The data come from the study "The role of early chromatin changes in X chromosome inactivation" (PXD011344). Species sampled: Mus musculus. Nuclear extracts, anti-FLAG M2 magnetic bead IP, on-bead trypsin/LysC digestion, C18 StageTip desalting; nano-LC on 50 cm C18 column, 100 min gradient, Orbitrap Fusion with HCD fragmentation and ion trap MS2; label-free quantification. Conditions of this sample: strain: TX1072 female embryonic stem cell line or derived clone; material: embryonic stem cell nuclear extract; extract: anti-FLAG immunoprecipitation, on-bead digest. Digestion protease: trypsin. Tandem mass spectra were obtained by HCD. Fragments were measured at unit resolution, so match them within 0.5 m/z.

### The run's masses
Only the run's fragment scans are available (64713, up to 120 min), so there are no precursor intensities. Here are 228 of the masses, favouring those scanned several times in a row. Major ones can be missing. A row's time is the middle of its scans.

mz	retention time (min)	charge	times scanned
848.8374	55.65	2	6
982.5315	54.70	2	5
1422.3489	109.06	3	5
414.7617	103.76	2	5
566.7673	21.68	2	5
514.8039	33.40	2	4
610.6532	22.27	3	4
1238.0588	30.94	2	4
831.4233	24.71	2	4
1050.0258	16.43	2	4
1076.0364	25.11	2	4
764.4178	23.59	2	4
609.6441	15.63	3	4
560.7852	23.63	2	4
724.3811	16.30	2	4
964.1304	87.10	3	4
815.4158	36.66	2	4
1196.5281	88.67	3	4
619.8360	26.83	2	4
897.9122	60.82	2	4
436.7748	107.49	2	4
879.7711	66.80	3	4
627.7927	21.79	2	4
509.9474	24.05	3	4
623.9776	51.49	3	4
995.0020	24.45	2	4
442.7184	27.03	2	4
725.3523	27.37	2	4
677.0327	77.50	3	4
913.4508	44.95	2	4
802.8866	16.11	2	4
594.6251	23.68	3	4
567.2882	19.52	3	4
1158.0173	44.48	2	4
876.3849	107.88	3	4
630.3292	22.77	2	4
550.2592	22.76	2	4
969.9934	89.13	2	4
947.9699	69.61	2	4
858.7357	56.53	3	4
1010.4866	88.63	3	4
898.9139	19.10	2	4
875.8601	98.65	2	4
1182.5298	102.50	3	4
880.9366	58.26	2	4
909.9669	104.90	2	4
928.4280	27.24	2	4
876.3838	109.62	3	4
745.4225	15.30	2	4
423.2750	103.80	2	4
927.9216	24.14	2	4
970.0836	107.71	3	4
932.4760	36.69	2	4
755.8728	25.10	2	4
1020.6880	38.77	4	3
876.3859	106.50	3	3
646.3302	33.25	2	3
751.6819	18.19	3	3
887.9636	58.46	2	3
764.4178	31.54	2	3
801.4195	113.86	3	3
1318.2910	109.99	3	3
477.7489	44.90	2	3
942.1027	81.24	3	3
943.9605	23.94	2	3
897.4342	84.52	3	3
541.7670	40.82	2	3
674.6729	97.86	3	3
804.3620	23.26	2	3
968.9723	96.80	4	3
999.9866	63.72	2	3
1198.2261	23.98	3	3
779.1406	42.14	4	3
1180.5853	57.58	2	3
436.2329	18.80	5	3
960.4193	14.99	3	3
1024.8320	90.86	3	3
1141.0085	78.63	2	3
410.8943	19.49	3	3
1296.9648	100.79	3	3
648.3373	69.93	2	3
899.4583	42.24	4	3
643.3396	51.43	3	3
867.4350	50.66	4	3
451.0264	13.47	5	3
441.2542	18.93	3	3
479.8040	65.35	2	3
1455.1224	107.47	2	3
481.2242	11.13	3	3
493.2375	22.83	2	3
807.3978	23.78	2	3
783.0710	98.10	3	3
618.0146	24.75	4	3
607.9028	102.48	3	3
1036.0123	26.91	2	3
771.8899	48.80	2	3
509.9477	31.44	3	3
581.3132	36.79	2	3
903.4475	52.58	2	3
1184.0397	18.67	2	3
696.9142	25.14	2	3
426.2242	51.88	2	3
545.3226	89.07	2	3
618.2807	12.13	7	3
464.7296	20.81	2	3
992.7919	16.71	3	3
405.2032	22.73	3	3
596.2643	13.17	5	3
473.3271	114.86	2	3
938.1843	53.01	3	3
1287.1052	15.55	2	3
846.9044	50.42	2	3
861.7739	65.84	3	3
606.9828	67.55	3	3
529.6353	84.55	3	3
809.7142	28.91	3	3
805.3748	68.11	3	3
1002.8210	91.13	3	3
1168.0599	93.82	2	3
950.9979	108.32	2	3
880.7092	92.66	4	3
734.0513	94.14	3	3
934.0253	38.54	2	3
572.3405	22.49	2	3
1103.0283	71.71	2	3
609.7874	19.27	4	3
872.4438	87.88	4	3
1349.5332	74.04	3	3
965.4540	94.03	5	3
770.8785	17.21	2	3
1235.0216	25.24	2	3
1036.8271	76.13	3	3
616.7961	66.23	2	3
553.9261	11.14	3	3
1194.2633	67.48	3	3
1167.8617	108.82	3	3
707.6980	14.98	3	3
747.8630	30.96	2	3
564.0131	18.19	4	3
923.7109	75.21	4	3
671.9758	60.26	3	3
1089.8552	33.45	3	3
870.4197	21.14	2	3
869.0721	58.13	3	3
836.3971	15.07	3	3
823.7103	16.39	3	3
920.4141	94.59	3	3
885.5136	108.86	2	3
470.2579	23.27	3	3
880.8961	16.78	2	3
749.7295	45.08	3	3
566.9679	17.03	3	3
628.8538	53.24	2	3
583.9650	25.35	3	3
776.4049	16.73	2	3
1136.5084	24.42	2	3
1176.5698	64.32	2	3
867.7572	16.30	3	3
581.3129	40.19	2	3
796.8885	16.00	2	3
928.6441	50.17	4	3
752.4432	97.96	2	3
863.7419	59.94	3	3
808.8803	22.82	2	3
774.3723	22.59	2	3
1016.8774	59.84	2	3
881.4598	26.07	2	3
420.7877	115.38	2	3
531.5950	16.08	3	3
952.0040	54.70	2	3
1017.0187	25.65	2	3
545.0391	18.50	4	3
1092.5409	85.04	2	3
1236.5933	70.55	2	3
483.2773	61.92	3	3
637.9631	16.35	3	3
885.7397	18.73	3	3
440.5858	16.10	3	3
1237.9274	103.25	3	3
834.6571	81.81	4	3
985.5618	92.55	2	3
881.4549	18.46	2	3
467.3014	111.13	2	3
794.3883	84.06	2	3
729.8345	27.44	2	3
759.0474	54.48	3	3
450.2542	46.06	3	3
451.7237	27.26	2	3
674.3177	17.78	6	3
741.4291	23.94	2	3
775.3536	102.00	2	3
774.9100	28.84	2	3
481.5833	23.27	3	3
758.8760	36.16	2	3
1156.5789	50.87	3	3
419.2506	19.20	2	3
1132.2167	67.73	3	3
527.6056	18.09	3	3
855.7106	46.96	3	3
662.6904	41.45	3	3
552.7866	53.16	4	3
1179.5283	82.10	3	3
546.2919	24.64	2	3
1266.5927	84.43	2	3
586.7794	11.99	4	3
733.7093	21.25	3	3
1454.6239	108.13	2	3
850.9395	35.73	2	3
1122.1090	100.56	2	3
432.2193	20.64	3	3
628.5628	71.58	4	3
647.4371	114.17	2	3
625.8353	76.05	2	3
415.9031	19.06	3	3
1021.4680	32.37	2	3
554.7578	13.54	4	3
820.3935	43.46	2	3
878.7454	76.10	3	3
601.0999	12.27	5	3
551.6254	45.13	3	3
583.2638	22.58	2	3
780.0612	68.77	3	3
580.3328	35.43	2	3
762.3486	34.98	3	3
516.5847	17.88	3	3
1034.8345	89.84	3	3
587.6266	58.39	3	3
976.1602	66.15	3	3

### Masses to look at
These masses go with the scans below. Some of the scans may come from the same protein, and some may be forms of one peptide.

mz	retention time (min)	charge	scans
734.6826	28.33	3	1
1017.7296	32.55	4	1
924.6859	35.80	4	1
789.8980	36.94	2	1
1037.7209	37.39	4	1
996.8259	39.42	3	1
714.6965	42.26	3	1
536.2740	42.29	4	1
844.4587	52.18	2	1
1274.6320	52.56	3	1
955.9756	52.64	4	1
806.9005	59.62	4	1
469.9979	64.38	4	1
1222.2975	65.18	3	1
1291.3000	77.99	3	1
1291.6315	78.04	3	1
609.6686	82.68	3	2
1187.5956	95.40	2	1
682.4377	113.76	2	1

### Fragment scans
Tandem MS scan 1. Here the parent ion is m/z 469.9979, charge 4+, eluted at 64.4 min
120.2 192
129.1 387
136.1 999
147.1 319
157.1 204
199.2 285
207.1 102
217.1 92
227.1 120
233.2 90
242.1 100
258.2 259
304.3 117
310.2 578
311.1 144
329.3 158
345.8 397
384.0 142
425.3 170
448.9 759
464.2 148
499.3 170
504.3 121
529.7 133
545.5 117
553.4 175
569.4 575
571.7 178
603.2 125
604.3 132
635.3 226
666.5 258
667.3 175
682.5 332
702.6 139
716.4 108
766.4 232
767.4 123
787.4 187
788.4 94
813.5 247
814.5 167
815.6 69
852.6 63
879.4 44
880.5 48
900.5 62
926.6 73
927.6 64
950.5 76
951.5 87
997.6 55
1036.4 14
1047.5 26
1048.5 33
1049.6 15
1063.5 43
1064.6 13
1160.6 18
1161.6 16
Fragment ions: imm. F (120.2) | y1-H2O (129.1) | imm. Y (136.1) | y1 (147.1) | y2 (310.2) | b6 2+ (384.0) | y3 (425.3) | y7 2+ (464.2) | y8 2+ (499.3) | y4 (553.4) | b5 (635.3) | y5 (666.5) | b6 (766.4) | b6 13C (767.4) | y6 (813.5) | y6 13C (814.5) | b7 (879.4) | y7 (926.6) | b8 (950.5) | y8 (997.6) | b9 (1063.5) | b9 13C (1064.6)
Candidate peptides:
  YGREEMLALFLKDYK picked at isotope +1 - 99%

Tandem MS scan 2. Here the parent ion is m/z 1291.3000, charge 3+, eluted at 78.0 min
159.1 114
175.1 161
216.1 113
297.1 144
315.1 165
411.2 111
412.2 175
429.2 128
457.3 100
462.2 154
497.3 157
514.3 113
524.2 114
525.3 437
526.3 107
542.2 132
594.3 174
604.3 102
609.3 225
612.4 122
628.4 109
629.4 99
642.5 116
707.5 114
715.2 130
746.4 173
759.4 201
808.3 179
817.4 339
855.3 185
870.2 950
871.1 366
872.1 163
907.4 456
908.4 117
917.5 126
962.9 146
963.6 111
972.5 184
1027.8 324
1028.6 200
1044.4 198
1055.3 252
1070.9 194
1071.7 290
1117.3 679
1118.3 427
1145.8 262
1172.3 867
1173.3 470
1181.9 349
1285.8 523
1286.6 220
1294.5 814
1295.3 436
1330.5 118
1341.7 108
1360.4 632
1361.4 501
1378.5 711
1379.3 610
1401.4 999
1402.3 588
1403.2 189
Fragment ions: imm. W (159.1) | y1 (175.1) | b2 (216.1) | b3-H2O (297.1) | b3 (315.1) | b4-H2O (411.2) | b4-NH3 (412.2) | b4 (429.2) | y4 (462.2) | b5-H2O (524.2) | b5-NH3 (525.3) | b5-NH3 13C (526.3) | b5 (542.2) | y5 (609.3) | b6-NH3 (612.4) | y12 2+ (715.2) | y6 (746.4) | y7 (817.4) | y17 2+ (1027.8) | y9 or y28 3+ (1044.4) | y18 2+ (1070.9) | b11 (1117.3) | b11 13C (1118.3) | y10 or y20-H2O 2+ (1172.3) | b24 2+ (1286.6) | y22 2+ (1294.5) | b25-H2O 2+ (1341.7) | y24 2+ (1378.5)
Candidate peptides:
  QSVNISLSGCQPAPEGYSPTLQWQQQQVAHFSTVR - 99%

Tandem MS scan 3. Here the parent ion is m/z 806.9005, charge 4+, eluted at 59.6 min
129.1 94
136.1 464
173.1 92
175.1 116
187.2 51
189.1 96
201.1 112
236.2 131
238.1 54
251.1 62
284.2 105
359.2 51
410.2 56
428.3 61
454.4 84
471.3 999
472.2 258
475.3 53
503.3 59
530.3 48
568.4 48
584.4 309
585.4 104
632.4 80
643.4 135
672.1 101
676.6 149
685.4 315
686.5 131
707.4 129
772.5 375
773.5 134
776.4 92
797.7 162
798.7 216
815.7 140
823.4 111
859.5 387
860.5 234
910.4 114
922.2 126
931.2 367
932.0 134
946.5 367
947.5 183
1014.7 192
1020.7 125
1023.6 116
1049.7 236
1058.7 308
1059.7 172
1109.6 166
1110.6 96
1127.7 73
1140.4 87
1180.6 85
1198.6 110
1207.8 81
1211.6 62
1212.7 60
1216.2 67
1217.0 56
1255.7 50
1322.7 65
Fragment ions: imm. Y (136.1) | y1 (175.1) | b2 (189.1) | y4 2+ (236.2) | b3-H2O (284.2) | b4 (359.2) | b5-H2O (428.3) | y4 (471.3) | y4 13C (472.2) | a6 (475.3) | b6 (503.3) | y5 (584.4) | y5 13C (585.4) | b7-H2O (632.4) | y6 (685.4) | y6 13C (686.5) | b8 (707.4) | y7 (772.5) | y7 13C (773.5) | b9-H2O (776.4) | y8 (859.5) | y8 13C (860.5) | b19 2+ (931.2) | y9 (946.5) | y9 13C (947.5) | b22-H2O 2+ (1049.7) | b22 2+ (1058.7) | y10 (1109.6) | y10 13C (1110.6) | b23 2+ (1140.4) | y11 (1180.6) | y23 2+ (1216.2)
Candidate peptides:
  TSLGSGFGSPSVTDSRPLNPSAYSSSTLPAQR - 99%

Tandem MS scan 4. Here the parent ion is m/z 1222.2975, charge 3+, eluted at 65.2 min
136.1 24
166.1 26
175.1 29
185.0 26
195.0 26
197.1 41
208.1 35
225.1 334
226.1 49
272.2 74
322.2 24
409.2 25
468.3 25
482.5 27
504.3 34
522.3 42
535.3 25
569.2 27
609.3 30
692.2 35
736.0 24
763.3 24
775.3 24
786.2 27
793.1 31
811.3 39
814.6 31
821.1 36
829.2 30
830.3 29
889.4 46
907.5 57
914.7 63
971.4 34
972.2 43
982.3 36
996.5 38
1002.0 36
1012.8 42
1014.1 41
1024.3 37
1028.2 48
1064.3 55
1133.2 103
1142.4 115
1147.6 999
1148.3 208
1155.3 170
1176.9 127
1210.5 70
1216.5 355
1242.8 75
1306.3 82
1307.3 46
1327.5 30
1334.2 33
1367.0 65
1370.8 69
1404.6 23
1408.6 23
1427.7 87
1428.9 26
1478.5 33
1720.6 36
Fragment ions: y1 (175.1) | a2 (197.1) | b2 (225.1) | y2 (272.2) | b3 (322.2) | b4 (409.2) | b5-H2O (504.3) | b5 (522.3) | b6 (609.3) | b8 (811.3) | y16 2+ (814.6) | y20 2+ (1028.2) | y22 2+ or b22-NH3 2+ (1133.2) | y33 3+ (1147.6) | y23 2+ (1176.9) | y25 2+ (1306.3) | y27 2+ (1427.7) | y33 2+ (1720.6)
Candidate peptides:
  SHPSLSTTNQQMSPIIQSVGSTSSSPALLGIREPR picked at isotope +1 - 70%
  SHPSLSTTNQ(+0.98)QMSPIIQSVGSTSSSPALLGIREPR - 5%

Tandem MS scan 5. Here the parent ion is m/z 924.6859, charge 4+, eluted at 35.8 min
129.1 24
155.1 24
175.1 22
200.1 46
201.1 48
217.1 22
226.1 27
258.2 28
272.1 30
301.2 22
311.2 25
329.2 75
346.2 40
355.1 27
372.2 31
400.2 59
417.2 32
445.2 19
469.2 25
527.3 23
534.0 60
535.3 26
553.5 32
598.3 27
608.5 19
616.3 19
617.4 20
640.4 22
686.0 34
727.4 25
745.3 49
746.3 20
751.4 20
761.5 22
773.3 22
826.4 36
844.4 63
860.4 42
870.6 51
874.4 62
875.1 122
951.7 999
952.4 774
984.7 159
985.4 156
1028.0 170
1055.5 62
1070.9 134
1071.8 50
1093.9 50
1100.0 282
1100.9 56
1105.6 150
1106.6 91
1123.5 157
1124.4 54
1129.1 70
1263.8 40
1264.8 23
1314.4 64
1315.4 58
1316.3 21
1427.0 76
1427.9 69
Fragment ions: b2 (129.1) | y1 (175.1) | b3 (200.1) | y3 2+ (226.1) | b4-H2O (311.2) | b4 (329.2) | b5 (400.2) | b6-H2O (469.2) | y9 2+ (553.5) | b7-H2O (598.3) | b7 (616.3) | b8-H2O (727.4) | b8 (745.3) | b8 13C (746.3) | y6 (751.4) | b9-H2O (826.4) | b9 (844.4) | y26 3+ (951.7) | y27 3+ (984.7) | y28 3+ (1028.0) | y29 3+ (1070.9) | y30 3+ (1100.0) | y9 (1105.6) | y9 13C (1106.6) | y31 3+ (1123.5) | y23 2+ (1263.8) | y24 2+ (1314.4) | y26 2+ (1427.0)
Candidate peptides:
  AGAEASEEVPQTSLSSARPGTPSDHQPQEATQFER - 90%

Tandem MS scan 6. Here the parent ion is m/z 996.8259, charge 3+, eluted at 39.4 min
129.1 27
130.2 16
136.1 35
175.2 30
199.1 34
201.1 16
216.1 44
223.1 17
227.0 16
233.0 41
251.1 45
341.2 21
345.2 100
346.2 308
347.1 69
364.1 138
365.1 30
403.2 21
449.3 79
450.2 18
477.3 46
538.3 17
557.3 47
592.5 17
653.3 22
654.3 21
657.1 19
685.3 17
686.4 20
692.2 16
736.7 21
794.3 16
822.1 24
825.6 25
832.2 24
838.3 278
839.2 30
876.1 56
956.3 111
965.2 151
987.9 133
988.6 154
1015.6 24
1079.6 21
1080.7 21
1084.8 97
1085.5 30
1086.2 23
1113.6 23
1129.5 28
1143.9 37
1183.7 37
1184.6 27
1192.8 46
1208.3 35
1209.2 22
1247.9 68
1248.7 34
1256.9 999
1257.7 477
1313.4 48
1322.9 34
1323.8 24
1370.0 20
Fragment ions: y1-H2O (129.1) | a2 (223.1) | b2-H2O (233.0) | b2 (251.1) | y3 (345.2) | b3-H2O (346.2) | b3 (364.1) | b3 13C (365.1) | a4 (449.3) | b4 (477.3) | y10 (1113.6) | y22 2+ (1256.9) | y23 2+ (1313.4) | b23 2+ (1322.9)
Candidate peptides:
  YSLIPEEEEEKEEAKAEGLEKPDPTK - 99%

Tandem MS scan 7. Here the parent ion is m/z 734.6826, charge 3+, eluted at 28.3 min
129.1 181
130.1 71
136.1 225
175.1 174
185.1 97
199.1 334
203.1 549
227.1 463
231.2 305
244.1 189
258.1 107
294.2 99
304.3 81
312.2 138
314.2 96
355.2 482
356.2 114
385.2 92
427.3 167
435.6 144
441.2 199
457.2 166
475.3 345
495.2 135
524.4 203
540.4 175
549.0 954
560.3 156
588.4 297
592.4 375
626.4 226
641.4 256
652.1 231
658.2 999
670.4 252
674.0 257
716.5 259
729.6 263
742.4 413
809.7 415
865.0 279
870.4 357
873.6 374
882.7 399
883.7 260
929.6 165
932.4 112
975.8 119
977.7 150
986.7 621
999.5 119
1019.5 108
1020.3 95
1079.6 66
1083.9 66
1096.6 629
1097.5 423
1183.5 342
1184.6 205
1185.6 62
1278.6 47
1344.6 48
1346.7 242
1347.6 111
Fragment ions: imm. Y (136.1) | y1 (175.1) | a2 (203.1) | b2 (231.2) | y2 (304.3) | y3 (441.2) | b4 (457.2) | y9 2+ (549.0) | y10 2+ (592.4) | y5 (641.4) | y17 3+ or b12-H2O 2+ (658.2) | y11 2+ (674.0) | y6 (742.4) | y14 2+ (809.7) | y7 (870.4) | y15 2+ (873.6) | y17-H2O 2+ (977.7) | y17 2+ (986.7) | y8 (999.5) | b9 (1019.5) | y9-NH3 (1079.6) | y9 (1096.6) | y9 13C (1097.5) | y10 (1183.5) | y10 13C (1184.6) | y11 (1346.7) | y11 13C (1347.6)
Candidate peptides:
  TEPEQGTLYSPEQTSLHER - 99%

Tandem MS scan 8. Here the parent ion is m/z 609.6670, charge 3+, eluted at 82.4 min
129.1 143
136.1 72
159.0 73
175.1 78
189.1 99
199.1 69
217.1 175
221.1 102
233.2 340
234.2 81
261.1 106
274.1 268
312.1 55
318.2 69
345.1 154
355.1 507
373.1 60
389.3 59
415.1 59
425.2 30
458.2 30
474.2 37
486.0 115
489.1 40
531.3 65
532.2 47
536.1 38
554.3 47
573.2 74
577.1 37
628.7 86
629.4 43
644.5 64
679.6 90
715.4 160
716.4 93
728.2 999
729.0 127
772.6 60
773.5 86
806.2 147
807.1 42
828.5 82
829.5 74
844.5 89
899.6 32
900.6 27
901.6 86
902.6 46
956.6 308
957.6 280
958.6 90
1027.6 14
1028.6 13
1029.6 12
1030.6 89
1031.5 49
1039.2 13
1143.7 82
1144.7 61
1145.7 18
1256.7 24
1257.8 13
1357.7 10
Fragment ions: y1 (175.1) | a2 (189.1) | b2-H2O (199.1) | b2 (217.1) | b3 (274.1) | a4 (345.1) | b4-H2O (355.1) | b4 (373.1) | y13 3+ (486.0) | y11 2+ (628.7) | y12 2+ (679.6) | y13 2+ (728.2) | y7 (772.6) | y15 2+ (806.2) | y8 (901.6) | y8 13C (902.6) | y9 (1030.6) | y9 13C (1031.5) | y10 (1143.7) | y10 13C (1144.7) | y11 (1256.7) | y11 13C (1257.8) | y12 (1357.7)
Candidate peptides:
  SEGVPTILEEAKELVGR - 98%

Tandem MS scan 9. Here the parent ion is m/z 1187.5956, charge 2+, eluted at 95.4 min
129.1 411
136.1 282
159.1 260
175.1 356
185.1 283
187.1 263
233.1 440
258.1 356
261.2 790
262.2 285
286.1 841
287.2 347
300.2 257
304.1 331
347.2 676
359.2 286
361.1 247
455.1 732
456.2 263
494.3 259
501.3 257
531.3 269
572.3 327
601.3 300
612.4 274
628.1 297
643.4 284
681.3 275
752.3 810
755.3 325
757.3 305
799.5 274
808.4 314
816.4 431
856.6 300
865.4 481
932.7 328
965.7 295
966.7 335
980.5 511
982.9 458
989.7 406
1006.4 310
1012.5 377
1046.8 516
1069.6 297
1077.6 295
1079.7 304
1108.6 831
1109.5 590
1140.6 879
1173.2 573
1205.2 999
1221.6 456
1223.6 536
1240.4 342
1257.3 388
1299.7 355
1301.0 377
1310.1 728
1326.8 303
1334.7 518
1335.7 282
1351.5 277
Fragment ions: y1 (175.1) | b3 (300.2) | y3 (359.2) | b5 (494.3) | y5 (501.3) | y8 (752.3) | b9 (808.4) | b11 (1006.4) | b12 (1077.6)
Candidate peptides:
  GLEPPVASGPTAGAGM(+15.99)PGGGGHAAALR picked at isotope +2 - 75%
  GLEPPVASGPTAGAGMP(+15.99)GGGGHAAALR picked at isotope +2 - 5%

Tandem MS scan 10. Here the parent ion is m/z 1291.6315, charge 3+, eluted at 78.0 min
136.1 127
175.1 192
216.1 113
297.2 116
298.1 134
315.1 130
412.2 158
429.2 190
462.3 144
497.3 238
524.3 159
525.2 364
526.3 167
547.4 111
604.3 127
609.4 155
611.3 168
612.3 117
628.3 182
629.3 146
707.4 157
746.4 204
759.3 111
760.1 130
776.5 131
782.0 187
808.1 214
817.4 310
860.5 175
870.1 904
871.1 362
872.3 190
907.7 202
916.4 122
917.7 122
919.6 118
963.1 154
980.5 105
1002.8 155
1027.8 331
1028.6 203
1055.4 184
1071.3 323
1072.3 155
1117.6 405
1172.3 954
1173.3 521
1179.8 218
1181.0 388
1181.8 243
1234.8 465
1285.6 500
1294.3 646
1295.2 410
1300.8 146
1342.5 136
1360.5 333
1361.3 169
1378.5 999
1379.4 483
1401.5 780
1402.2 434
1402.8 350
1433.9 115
Fragment ions: imm. Y (136.1) | y1 (175.1) | b2 (216.1) | b3-H2O (297.2) | b3-NH3 (298.1) | b3 (315.1) | b4-NH3 (412.2) | b4 (429.2) | y4 (462.3) | b5-H2O (524.3) | y5 (609.4) | b6-H2O (611.3) | y6 (746.4) | y13 2+ (808.1) | y7 (817.4) | y8 (916.4) | y17 2+ (1027.8) | y18 2+ (1071.3) | b11 (1117.6) | y20 2+ (1181.0) | y22 2+ (1294.3) | y11 (1300.8) | y24 2+ (1378.5)
Candidate peptides:
  QSVNISLSGCQPAPEGYSPTLQWQQQQVAHFSTVR picked at isotope +1 - 85%

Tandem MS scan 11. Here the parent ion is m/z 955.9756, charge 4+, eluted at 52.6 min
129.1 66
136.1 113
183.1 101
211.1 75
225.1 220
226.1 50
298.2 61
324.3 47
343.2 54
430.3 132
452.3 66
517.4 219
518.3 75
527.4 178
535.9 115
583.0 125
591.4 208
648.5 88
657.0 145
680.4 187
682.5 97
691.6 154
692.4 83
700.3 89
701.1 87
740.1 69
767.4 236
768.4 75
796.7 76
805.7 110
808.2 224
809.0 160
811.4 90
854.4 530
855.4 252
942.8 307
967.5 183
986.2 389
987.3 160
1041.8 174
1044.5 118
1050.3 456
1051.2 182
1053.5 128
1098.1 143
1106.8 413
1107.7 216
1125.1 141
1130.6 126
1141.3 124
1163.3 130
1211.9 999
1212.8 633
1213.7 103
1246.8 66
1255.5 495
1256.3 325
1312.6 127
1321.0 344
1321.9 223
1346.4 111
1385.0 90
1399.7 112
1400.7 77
Fragment ions: imm. Y (136.1) | b2 (225.1) | y3 (343.2) | y4 (430.3) | y5 (517.4) | y5 13C (518.3) | b10 2+ (527.4) | b11 2+ or b6-H2O (591.4) | b12 2+ (657.0) | y6 (680.4) | y7 (767.4) | y7 13C (768.4) | b15 2+ (805.7) | y23 3+ (808.2) | b8 (811.4) | y8 (854.4) | y8 13C (855.4) | y18 2+ (942.8) | y9 (967.5) | y19 2+ (986.2) | b20 2+ (1041.8) | y20 2+ (1050.3) | b10 (1053.5) | y21 2+ (1106.8) | y10 (1130.6) | y22 2+ (1163.3) | y23 2+ (1211.9) | y24 2+ (1255.5) | b12 (1312.6) | y25 2+ (1321.0) | b26 2+ (1346.4) | y26 2+ (1385.0) | b13 (1399.7) | b13 13C (1400.7)
Candidate peptides:
  SHPSLSTTNQQMSPIIQSGSSKPSPIYISSYSSPAR - 99%

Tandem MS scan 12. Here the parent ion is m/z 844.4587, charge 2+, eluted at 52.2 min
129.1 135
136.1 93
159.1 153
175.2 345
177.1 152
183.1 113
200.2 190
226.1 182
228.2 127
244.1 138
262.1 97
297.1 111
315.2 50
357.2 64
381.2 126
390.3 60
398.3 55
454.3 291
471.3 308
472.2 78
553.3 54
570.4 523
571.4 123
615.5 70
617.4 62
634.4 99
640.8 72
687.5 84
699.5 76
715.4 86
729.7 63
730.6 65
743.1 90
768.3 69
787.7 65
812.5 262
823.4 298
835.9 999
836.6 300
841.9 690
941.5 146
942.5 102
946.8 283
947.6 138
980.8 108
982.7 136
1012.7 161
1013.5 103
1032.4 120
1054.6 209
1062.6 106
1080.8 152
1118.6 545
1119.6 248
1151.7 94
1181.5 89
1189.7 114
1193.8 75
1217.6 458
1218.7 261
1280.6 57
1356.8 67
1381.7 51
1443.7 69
Fragment ions: imm. Y (136.1) | y1 (175.2) | a2 (200.2) | b2 (228.2) | b3-H2O (297.1) | b3 (315.2) | y3-NH3 (357.2) | y4-NH3 (454.3) | y4 (471.3) | y4 13C (472.2) | y5-NH3 (553.3) | y5 (570.4) | y5 13C (571.4) | b5-NH3 (617.4) | b5 (634.4) | y11 2+ (687.5) | y6 (699.5) | b6-NH3 (730.6) | y13 2+ (787.7) | y7 (812.5) | prec-H2O 2+ (835.9) | y8 (941.5) | y8 13C (942.5) | y9 (1054.6) | b9 (1118.6) | b9 13C (1119.6) | a10 (1189.7) | y10-NH3 (1193.8) | b10 (1217.6) | b10 13C (1218.7) | y11-NH3 (1356.8) | y12-NH3 (1443.7)
Candidate peptides:
  NLSYRLELEVPQAR - 99%

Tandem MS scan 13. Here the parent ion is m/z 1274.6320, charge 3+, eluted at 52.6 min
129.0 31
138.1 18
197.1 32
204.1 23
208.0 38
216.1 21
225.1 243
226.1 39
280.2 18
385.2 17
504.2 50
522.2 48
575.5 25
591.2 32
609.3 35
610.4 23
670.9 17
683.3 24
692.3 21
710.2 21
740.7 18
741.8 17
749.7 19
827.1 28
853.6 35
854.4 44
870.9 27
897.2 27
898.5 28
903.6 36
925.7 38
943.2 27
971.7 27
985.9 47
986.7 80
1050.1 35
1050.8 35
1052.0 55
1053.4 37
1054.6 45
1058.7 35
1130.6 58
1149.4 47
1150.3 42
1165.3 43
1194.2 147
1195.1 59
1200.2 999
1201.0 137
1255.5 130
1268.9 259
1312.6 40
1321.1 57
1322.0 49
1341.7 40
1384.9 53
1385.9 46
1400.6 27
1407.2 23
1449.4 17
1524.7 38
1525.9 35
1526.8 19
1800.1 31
Fragment ions: a2 (197.1) | b2 (225.1) | b5-H2O (504.2) | b5 (522.2) | b6 (609.3) | b7-H2O (692.3) | b7 (710.2) | y15 2+ (827.1) | y8 (854.4) | y19 2+ (985.9) | y20 2+ (1050.1) | b10 (1053.4) | y10 (1130.6) | y24 2+ (1255.5) | b12 (1312.6) | y26 2+ (1384.9) | y14 (1524.7) | y14 13C (1525.9)
Candidate peptides:
  SHPSLSTTNQQMSPIIQSGSSKPSPIYISSYSSPAR picked at isotope +1 - 70%
  SHPSLSTTNQQMSPIIQ(+0.98)SGSSKPSPIYISSYSSPAR - 5%

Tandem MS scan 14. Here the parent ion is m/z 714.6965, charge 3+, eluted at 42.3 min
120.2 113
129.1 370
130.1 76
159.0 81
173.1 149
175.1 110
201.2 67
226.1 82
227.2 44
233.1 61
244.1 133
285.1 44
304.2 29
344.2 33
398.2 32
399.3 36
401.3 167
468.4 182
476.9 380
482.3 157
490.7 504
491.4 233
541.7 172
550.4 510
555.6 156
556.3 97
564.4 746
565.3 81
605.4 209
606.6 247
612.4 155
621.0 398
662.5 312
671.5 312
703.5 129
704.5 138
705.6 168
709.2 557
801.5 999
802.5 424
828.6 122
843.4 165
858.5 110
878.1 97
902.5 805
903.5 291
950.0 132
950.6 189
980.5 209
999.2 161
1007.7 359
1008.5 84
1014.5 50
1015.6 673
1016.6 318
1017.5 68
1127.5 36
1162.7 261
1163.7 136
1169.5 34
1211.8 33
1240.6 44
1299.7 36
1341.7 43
Fragment ions: imm. F (120.2) | imm. W (159.0) | y1 (175.1) | b2-H2O (226.1) | b2 (244.1) | y2 (304.2) | y3-H2O (399.3) | y7 2+ (401.3) | b8 2+ (490.7) | b9 2+ (564.4) | y5 (605.4) | b10 2+ (621.0) | b11-H2O 2+ (662.5) | b11 2+ (671.5) | y6 (704.5) | y7 (801.5) | y7 13C (802.5) | y14 2+ (828.6) | b7 (843.4) | y8 (902.5) | y8 13C (903.5) | y16 2+ (950.0) | b8 (980.5) | y17 2+ (1007.7) | y9 (1015.6) | y9 13C (1016.6) | b9 (1127.5) | y10 (1162.7) | y10 13C (1163.7) | b10 (1240.6) | y11 (1299.7) | b11 (1341.7)
Candidate peptides:
  KDGWNQNHFITPVSTLER - 99%

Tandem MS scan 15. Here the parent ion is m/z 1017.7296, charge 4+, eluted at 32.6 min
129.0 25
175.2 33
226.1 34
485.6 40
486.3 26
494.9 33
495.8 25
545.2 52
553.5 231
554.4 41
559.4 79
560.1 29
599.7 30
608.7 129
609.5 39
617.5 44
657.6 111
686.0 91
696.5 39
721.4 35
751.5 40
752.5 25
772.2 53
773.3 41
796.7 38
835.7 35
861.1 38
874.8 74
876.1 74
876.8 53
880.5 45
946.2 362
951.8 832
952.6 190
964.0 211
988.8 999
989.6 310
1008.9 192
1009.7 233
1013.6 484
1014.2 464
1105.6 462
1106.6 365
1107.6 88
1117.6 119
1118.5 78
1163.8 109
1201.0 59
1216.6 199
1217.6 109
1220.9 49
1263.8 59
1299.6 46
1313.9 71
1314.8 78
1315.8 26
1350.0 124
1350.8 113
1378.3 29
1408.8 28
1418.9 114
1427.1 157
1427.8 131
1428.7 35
Relative to scan 5, the neutral mass is about 372.17 Da heavier. Shared peaks include that scan's y1, y6, y9, y9 2+, y23 2+, y26 2+ and y26 3+. Moved by the same mass: scan 5's b8 to 1117.6 (b11 here), b9 to 1216.6 (b12 here).
Fragment ions: y1 (175.2) | b10 2+ (494.9) | y9 2+ (553.5) | b11 2+ (559.4) | b12 2+ or y10-H2O 2+ (608.7) | y10 2+ (617.5) | b13 2+ (657.6) | y11 2+ (686.0) | b14 2+ (721.4) | y6 (751.5) | y6 13C (752.5) | y14 2+ (835.7) | y7 (880.5) | b28 3+ (946.2) | y26 3+ (951.8) | b29 3+ (988.8) | prec-H2O 4+ (1013.6) | y9 (1105.6) | y9 13C (1106.6) | b11 (1117.6) | b11 13C (1118.5) | y21 2+ (1163.8) | b12 (1216.6) | b12 13C (1217.6) | y23 2+ (1263.8) | b13 (1313.9) | b27 2+ (1350.0) | y25 2+ (1378.3) | y26 2+ (1427.1)
Candidate peptides:
  TDRAGAEASEEVPQTSLSSARPGTPSDHQPQEATQFER - 99%

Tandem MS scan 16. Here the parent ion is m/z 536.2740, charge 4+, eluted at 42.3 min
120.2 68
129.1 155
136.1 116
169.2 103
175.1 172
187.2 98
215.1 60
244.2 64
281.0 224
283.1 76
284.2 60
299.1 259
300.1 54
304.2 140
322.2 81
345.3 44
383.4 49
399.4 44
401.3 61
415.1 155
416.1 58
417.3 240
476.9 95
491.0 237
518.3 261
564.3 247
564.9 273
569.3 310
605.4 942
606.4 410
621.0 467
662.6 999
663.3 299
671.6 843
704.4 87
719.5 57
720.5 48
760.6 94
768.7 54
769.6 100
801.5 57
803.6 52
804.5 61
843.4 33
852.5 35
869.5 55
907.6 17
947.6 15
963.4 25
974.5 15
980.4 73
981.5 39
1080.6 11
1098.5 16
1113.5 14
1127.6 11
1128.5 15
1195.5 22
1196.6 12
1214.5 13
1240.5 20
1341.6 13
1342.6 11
Same neutral mass as scan 14, at another charge and at about the same time. The peaks in common include that scan's b11, b11 2+, y1, y2, y5, y6, y7 and y7 2+.
Fragment ions: imm. F (120.2) | y1 (175.1) | b2 (244.2) | b3-H2O (283.1) | y2 (304.2) | y3-H2O (399.4) | y7 2+ (401.3) | y3 (417.3) | b8 2+ (491.0) | y4 (518.3) | b9 2+ (564.3) | y5 (605.4) | y5 13C (606.4) | b10 2+ (621.0) | b11-H2O 2+ (662.6) | b11 2+ (671.6) | y6 (704.4) | b13-H2O 2+ (760.6) | b13 2+ (769.6) | y7 (801.5) | b7 (843.4) | b8-NH3 (963.4) | b8 (980.4) | b8 13C (981.5) | b9 (1127.6) | b11 (1341.6) | b11 13C (1342.6)
Candidate peptides:
  KDGWNQNHFITPVSTLER - 99%

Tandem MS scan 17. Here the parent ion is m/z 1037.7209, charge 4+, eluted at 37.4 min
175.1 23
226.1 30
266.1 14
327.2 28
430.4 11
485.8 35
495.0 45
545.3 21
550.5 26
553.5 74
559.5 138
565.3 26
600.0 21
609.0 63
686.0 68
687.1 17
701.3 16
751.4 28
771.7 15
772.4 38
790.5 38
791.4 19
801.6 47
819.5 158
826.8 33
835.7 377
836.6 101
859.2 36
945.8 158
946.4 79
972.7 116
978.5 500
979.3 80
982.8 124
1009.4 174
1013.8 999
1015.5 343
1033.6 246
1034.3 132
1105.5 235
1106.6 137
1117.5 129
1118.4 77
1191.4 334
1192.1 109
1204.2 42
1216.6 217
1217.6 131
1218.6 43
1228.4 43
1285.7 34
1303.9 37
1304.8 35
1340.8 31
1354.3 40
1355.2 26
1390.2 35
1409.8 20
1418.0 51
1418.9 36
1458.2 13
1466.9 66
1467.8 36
Fragment ions: y1 (175.1) | y3 2+ (226.1) | b10 2+ (495.0) | y9 2+ (553.5) | b11 2+ (559.5) | b12 2+ (609.0) | y11 2+ (686.0) | b7 (701.3) | y6 (751.4) | b8 (772.4) | y14 2+ (835.7) | b9 (859.2) | y25 3+ or y26-H3PO4 3+ (945.8) | b28 3+ or y26-NH3 3+ (972.7) | y26 3+ or y27-H3PO4 3+ (978.5) | b29-H3PO4 3+ (982.8) | b29 3+ (1015.5) | prec-H2O 4+ (1033.6) | y9 (1105.5) | y9 13C (1106.6) | b11 (1117.5) | b11 13C (1118.4) | b24-H3PO4 2+ (1191.4) | b12 (1216.6) | b12 13C (1217.6) | y23 2+ (1303.9) | b27-H3PO4 2+ (1340.8) | y24 2+ (1354.3) | y26 2+ (1466.9)
Candidate peptides:
  TDRAGAEASEEVPQTSLSSARPGT(+79.97)PSDHQPQEATQFER - 25%
  TDRAGAEASEEVPQTSLS(+79.97)SARPGTPSDHQPQEATQFER - 20%
  TDRAGAEASEEVPQTSLSS(+79.97)ARPGTPSDHQPQEATQFER - 15%
  TDRAGAEASEEVPQTS(+79.97)LSSARPGTPSDHQPQEATQFER - 15%

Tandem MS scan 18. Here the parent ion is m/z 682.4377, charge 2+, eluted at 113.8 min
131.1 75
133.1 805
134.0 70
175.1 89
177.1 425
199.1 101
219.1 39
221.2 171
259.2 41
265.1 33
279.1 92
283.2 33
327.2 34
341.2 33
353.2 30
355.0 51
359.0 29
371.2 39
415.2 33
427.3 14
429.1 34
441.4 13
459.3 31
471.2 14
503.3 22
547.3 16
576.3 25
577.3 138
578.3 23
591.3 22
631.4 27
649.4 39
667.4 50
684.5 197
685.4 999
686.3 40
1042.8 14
Fragment ions: nothing assigned
Candidate peptides: no peptide assigned

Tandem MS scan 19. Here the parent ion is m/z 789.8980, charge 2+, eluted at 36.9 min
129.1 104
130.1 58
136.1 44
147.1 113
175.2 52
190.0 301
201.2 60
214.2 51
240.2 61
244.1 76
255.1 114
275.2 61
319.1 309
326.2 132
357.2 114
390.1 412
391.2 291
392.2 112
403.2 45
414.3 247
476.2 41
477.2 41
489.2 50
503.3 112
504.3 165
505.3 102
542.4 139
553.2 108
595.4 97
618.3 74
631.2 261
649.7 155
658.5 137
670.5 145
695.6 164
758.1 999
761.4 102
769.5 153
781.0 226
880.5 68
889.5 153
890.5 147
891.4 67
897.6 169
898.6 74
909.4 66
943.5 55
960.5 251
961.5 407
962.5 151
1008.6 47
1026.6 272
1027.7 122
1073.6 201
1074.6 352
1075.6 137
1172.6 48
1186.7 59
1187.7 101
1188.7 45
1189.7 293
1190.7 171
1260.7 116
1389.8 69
Fragment ions: y1-H2O (129.1) | imm. Y (136.1) | y1 (147.1) | b1 (190.0) | b2 (319.1) | y3 (357.2) | b3 (390.1) | y4 (414.3) | y5 (542.4) | b4 (553.2) | y10 2+ (595.4) | y11 2+ (631.2) | y6 (670.5) | y12 2+ (695.6) | y7 (769.5) | prec-H2O 2+ (781.0) | y8-NH3 (880.5) | y8 (897.6) | y8 13C (898.6) | b7 (909.4) | y9-H2O (1008.6) | y9 (1026.6) | y9 13C (1027.7) | y10-NH3 (1172.6) | y10 (1189.7) | y10 13C (1190.7) | y11 (1260.7) | y12 (1389.8)
Candidate peptides:
  (+42.01)-M(+15.99)EAYEQVQKGPLK - 99%

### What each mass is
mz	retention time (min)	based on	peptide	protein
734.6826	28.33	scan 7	TEPEQGTLYSPEQTSLHER	a variant or close relative of Pkp4
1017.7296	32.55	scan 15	TDRAGAEASEEVPQTSLSSARPGTPSDHQPQEATQFER	Gigyf2
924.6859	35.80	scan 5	AGAEASEEVPQTSLSSARPGTPSDHQPQEATQFER	Gigyf2
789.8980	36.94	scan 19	(+42.01)-M(+15.99)EAYEQVQKGPLK	Fam32a
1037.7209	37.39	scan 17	TDRAGAEASEEVPQTSLSSARPGT(+79.97)PSDHQPQEATQFER (only a guess)	Gigyf2, if the peptide is right
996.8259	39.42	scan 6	YSLIPEEEEEKEEAKAEGLEKPDPTK	Zcchc17
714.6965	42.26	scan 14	KDGWNQNHFITPVSTLER	Pkp4
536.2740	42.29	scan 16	KDGWNQNHFITPVSTLER	Pkp4
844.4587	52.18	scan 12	NLSYRLELEVPQAR	Pkp4
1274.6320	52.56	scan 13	SHPSLSTTNQQMSPIIQSGSSKPSPIYISSYSSPAR picked at isotope +1 (uncertain)	a variant or close relative of Pkp4, if the peptide is right
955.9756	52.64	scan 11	SHPSLSTTNQQMSPIIQSGSSKPSPIYISSYSSPAR	a variant or close relative of Pkp4
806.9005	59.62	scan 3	TSLGSGFGSPSVTDSRPLNPSAYSSSTLPAQR	Pkp4
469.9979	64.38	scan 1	YGREEMLALFLKDYK picked at isotope +1	Gigyf2
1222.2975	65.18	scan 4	SHPSLSTTNQQMSPIIQSVGSTSSSPALLGIREPR picked at isotope +1 (uncertain)	Pkp4, if the peptide is right
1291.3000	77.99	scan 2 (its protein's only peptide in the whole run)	QSVNISLSGCQPAPEGYSPTLQWQQQQVAHFSTVR	Gemin2 (rests on one peptide)
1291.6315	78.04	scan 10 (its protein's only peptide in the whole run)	QSVNISLSGCQPAPEGYSPTLQWQQQQVAHFSTVR picked at isotope +1	Gemin2 (rests on one peptide)
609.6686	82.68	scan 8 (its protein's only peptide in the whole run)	SEGVPTILEEAKELVGR	Diaph1 (rests on one peptide)
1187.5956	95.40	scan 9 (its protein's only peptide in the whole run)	GLEPPVASGPTAGAGM(+15.99)PGGGGHAAALR picked at isotope +2 (site uncertain)	Zcchc2 (rests on one peptide)
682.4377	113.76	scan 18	unlabelled	-

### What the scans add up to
- Scans 1, 5 and 15: 3 peptides of GRB10-interacting GYF protein 2 (Gigyf2, Q6Y7W8). These scans cover residues 43-57 and 360-397 of its 1291 residues. Scan 17 may belong here too.
- Scans 3, 7, 11, 12, 14 and 16: 5 peptides of Plakophilin-4 (Pkp4, Q68FH0) or of its close relatives. Scans 4 and 13 may belong here too.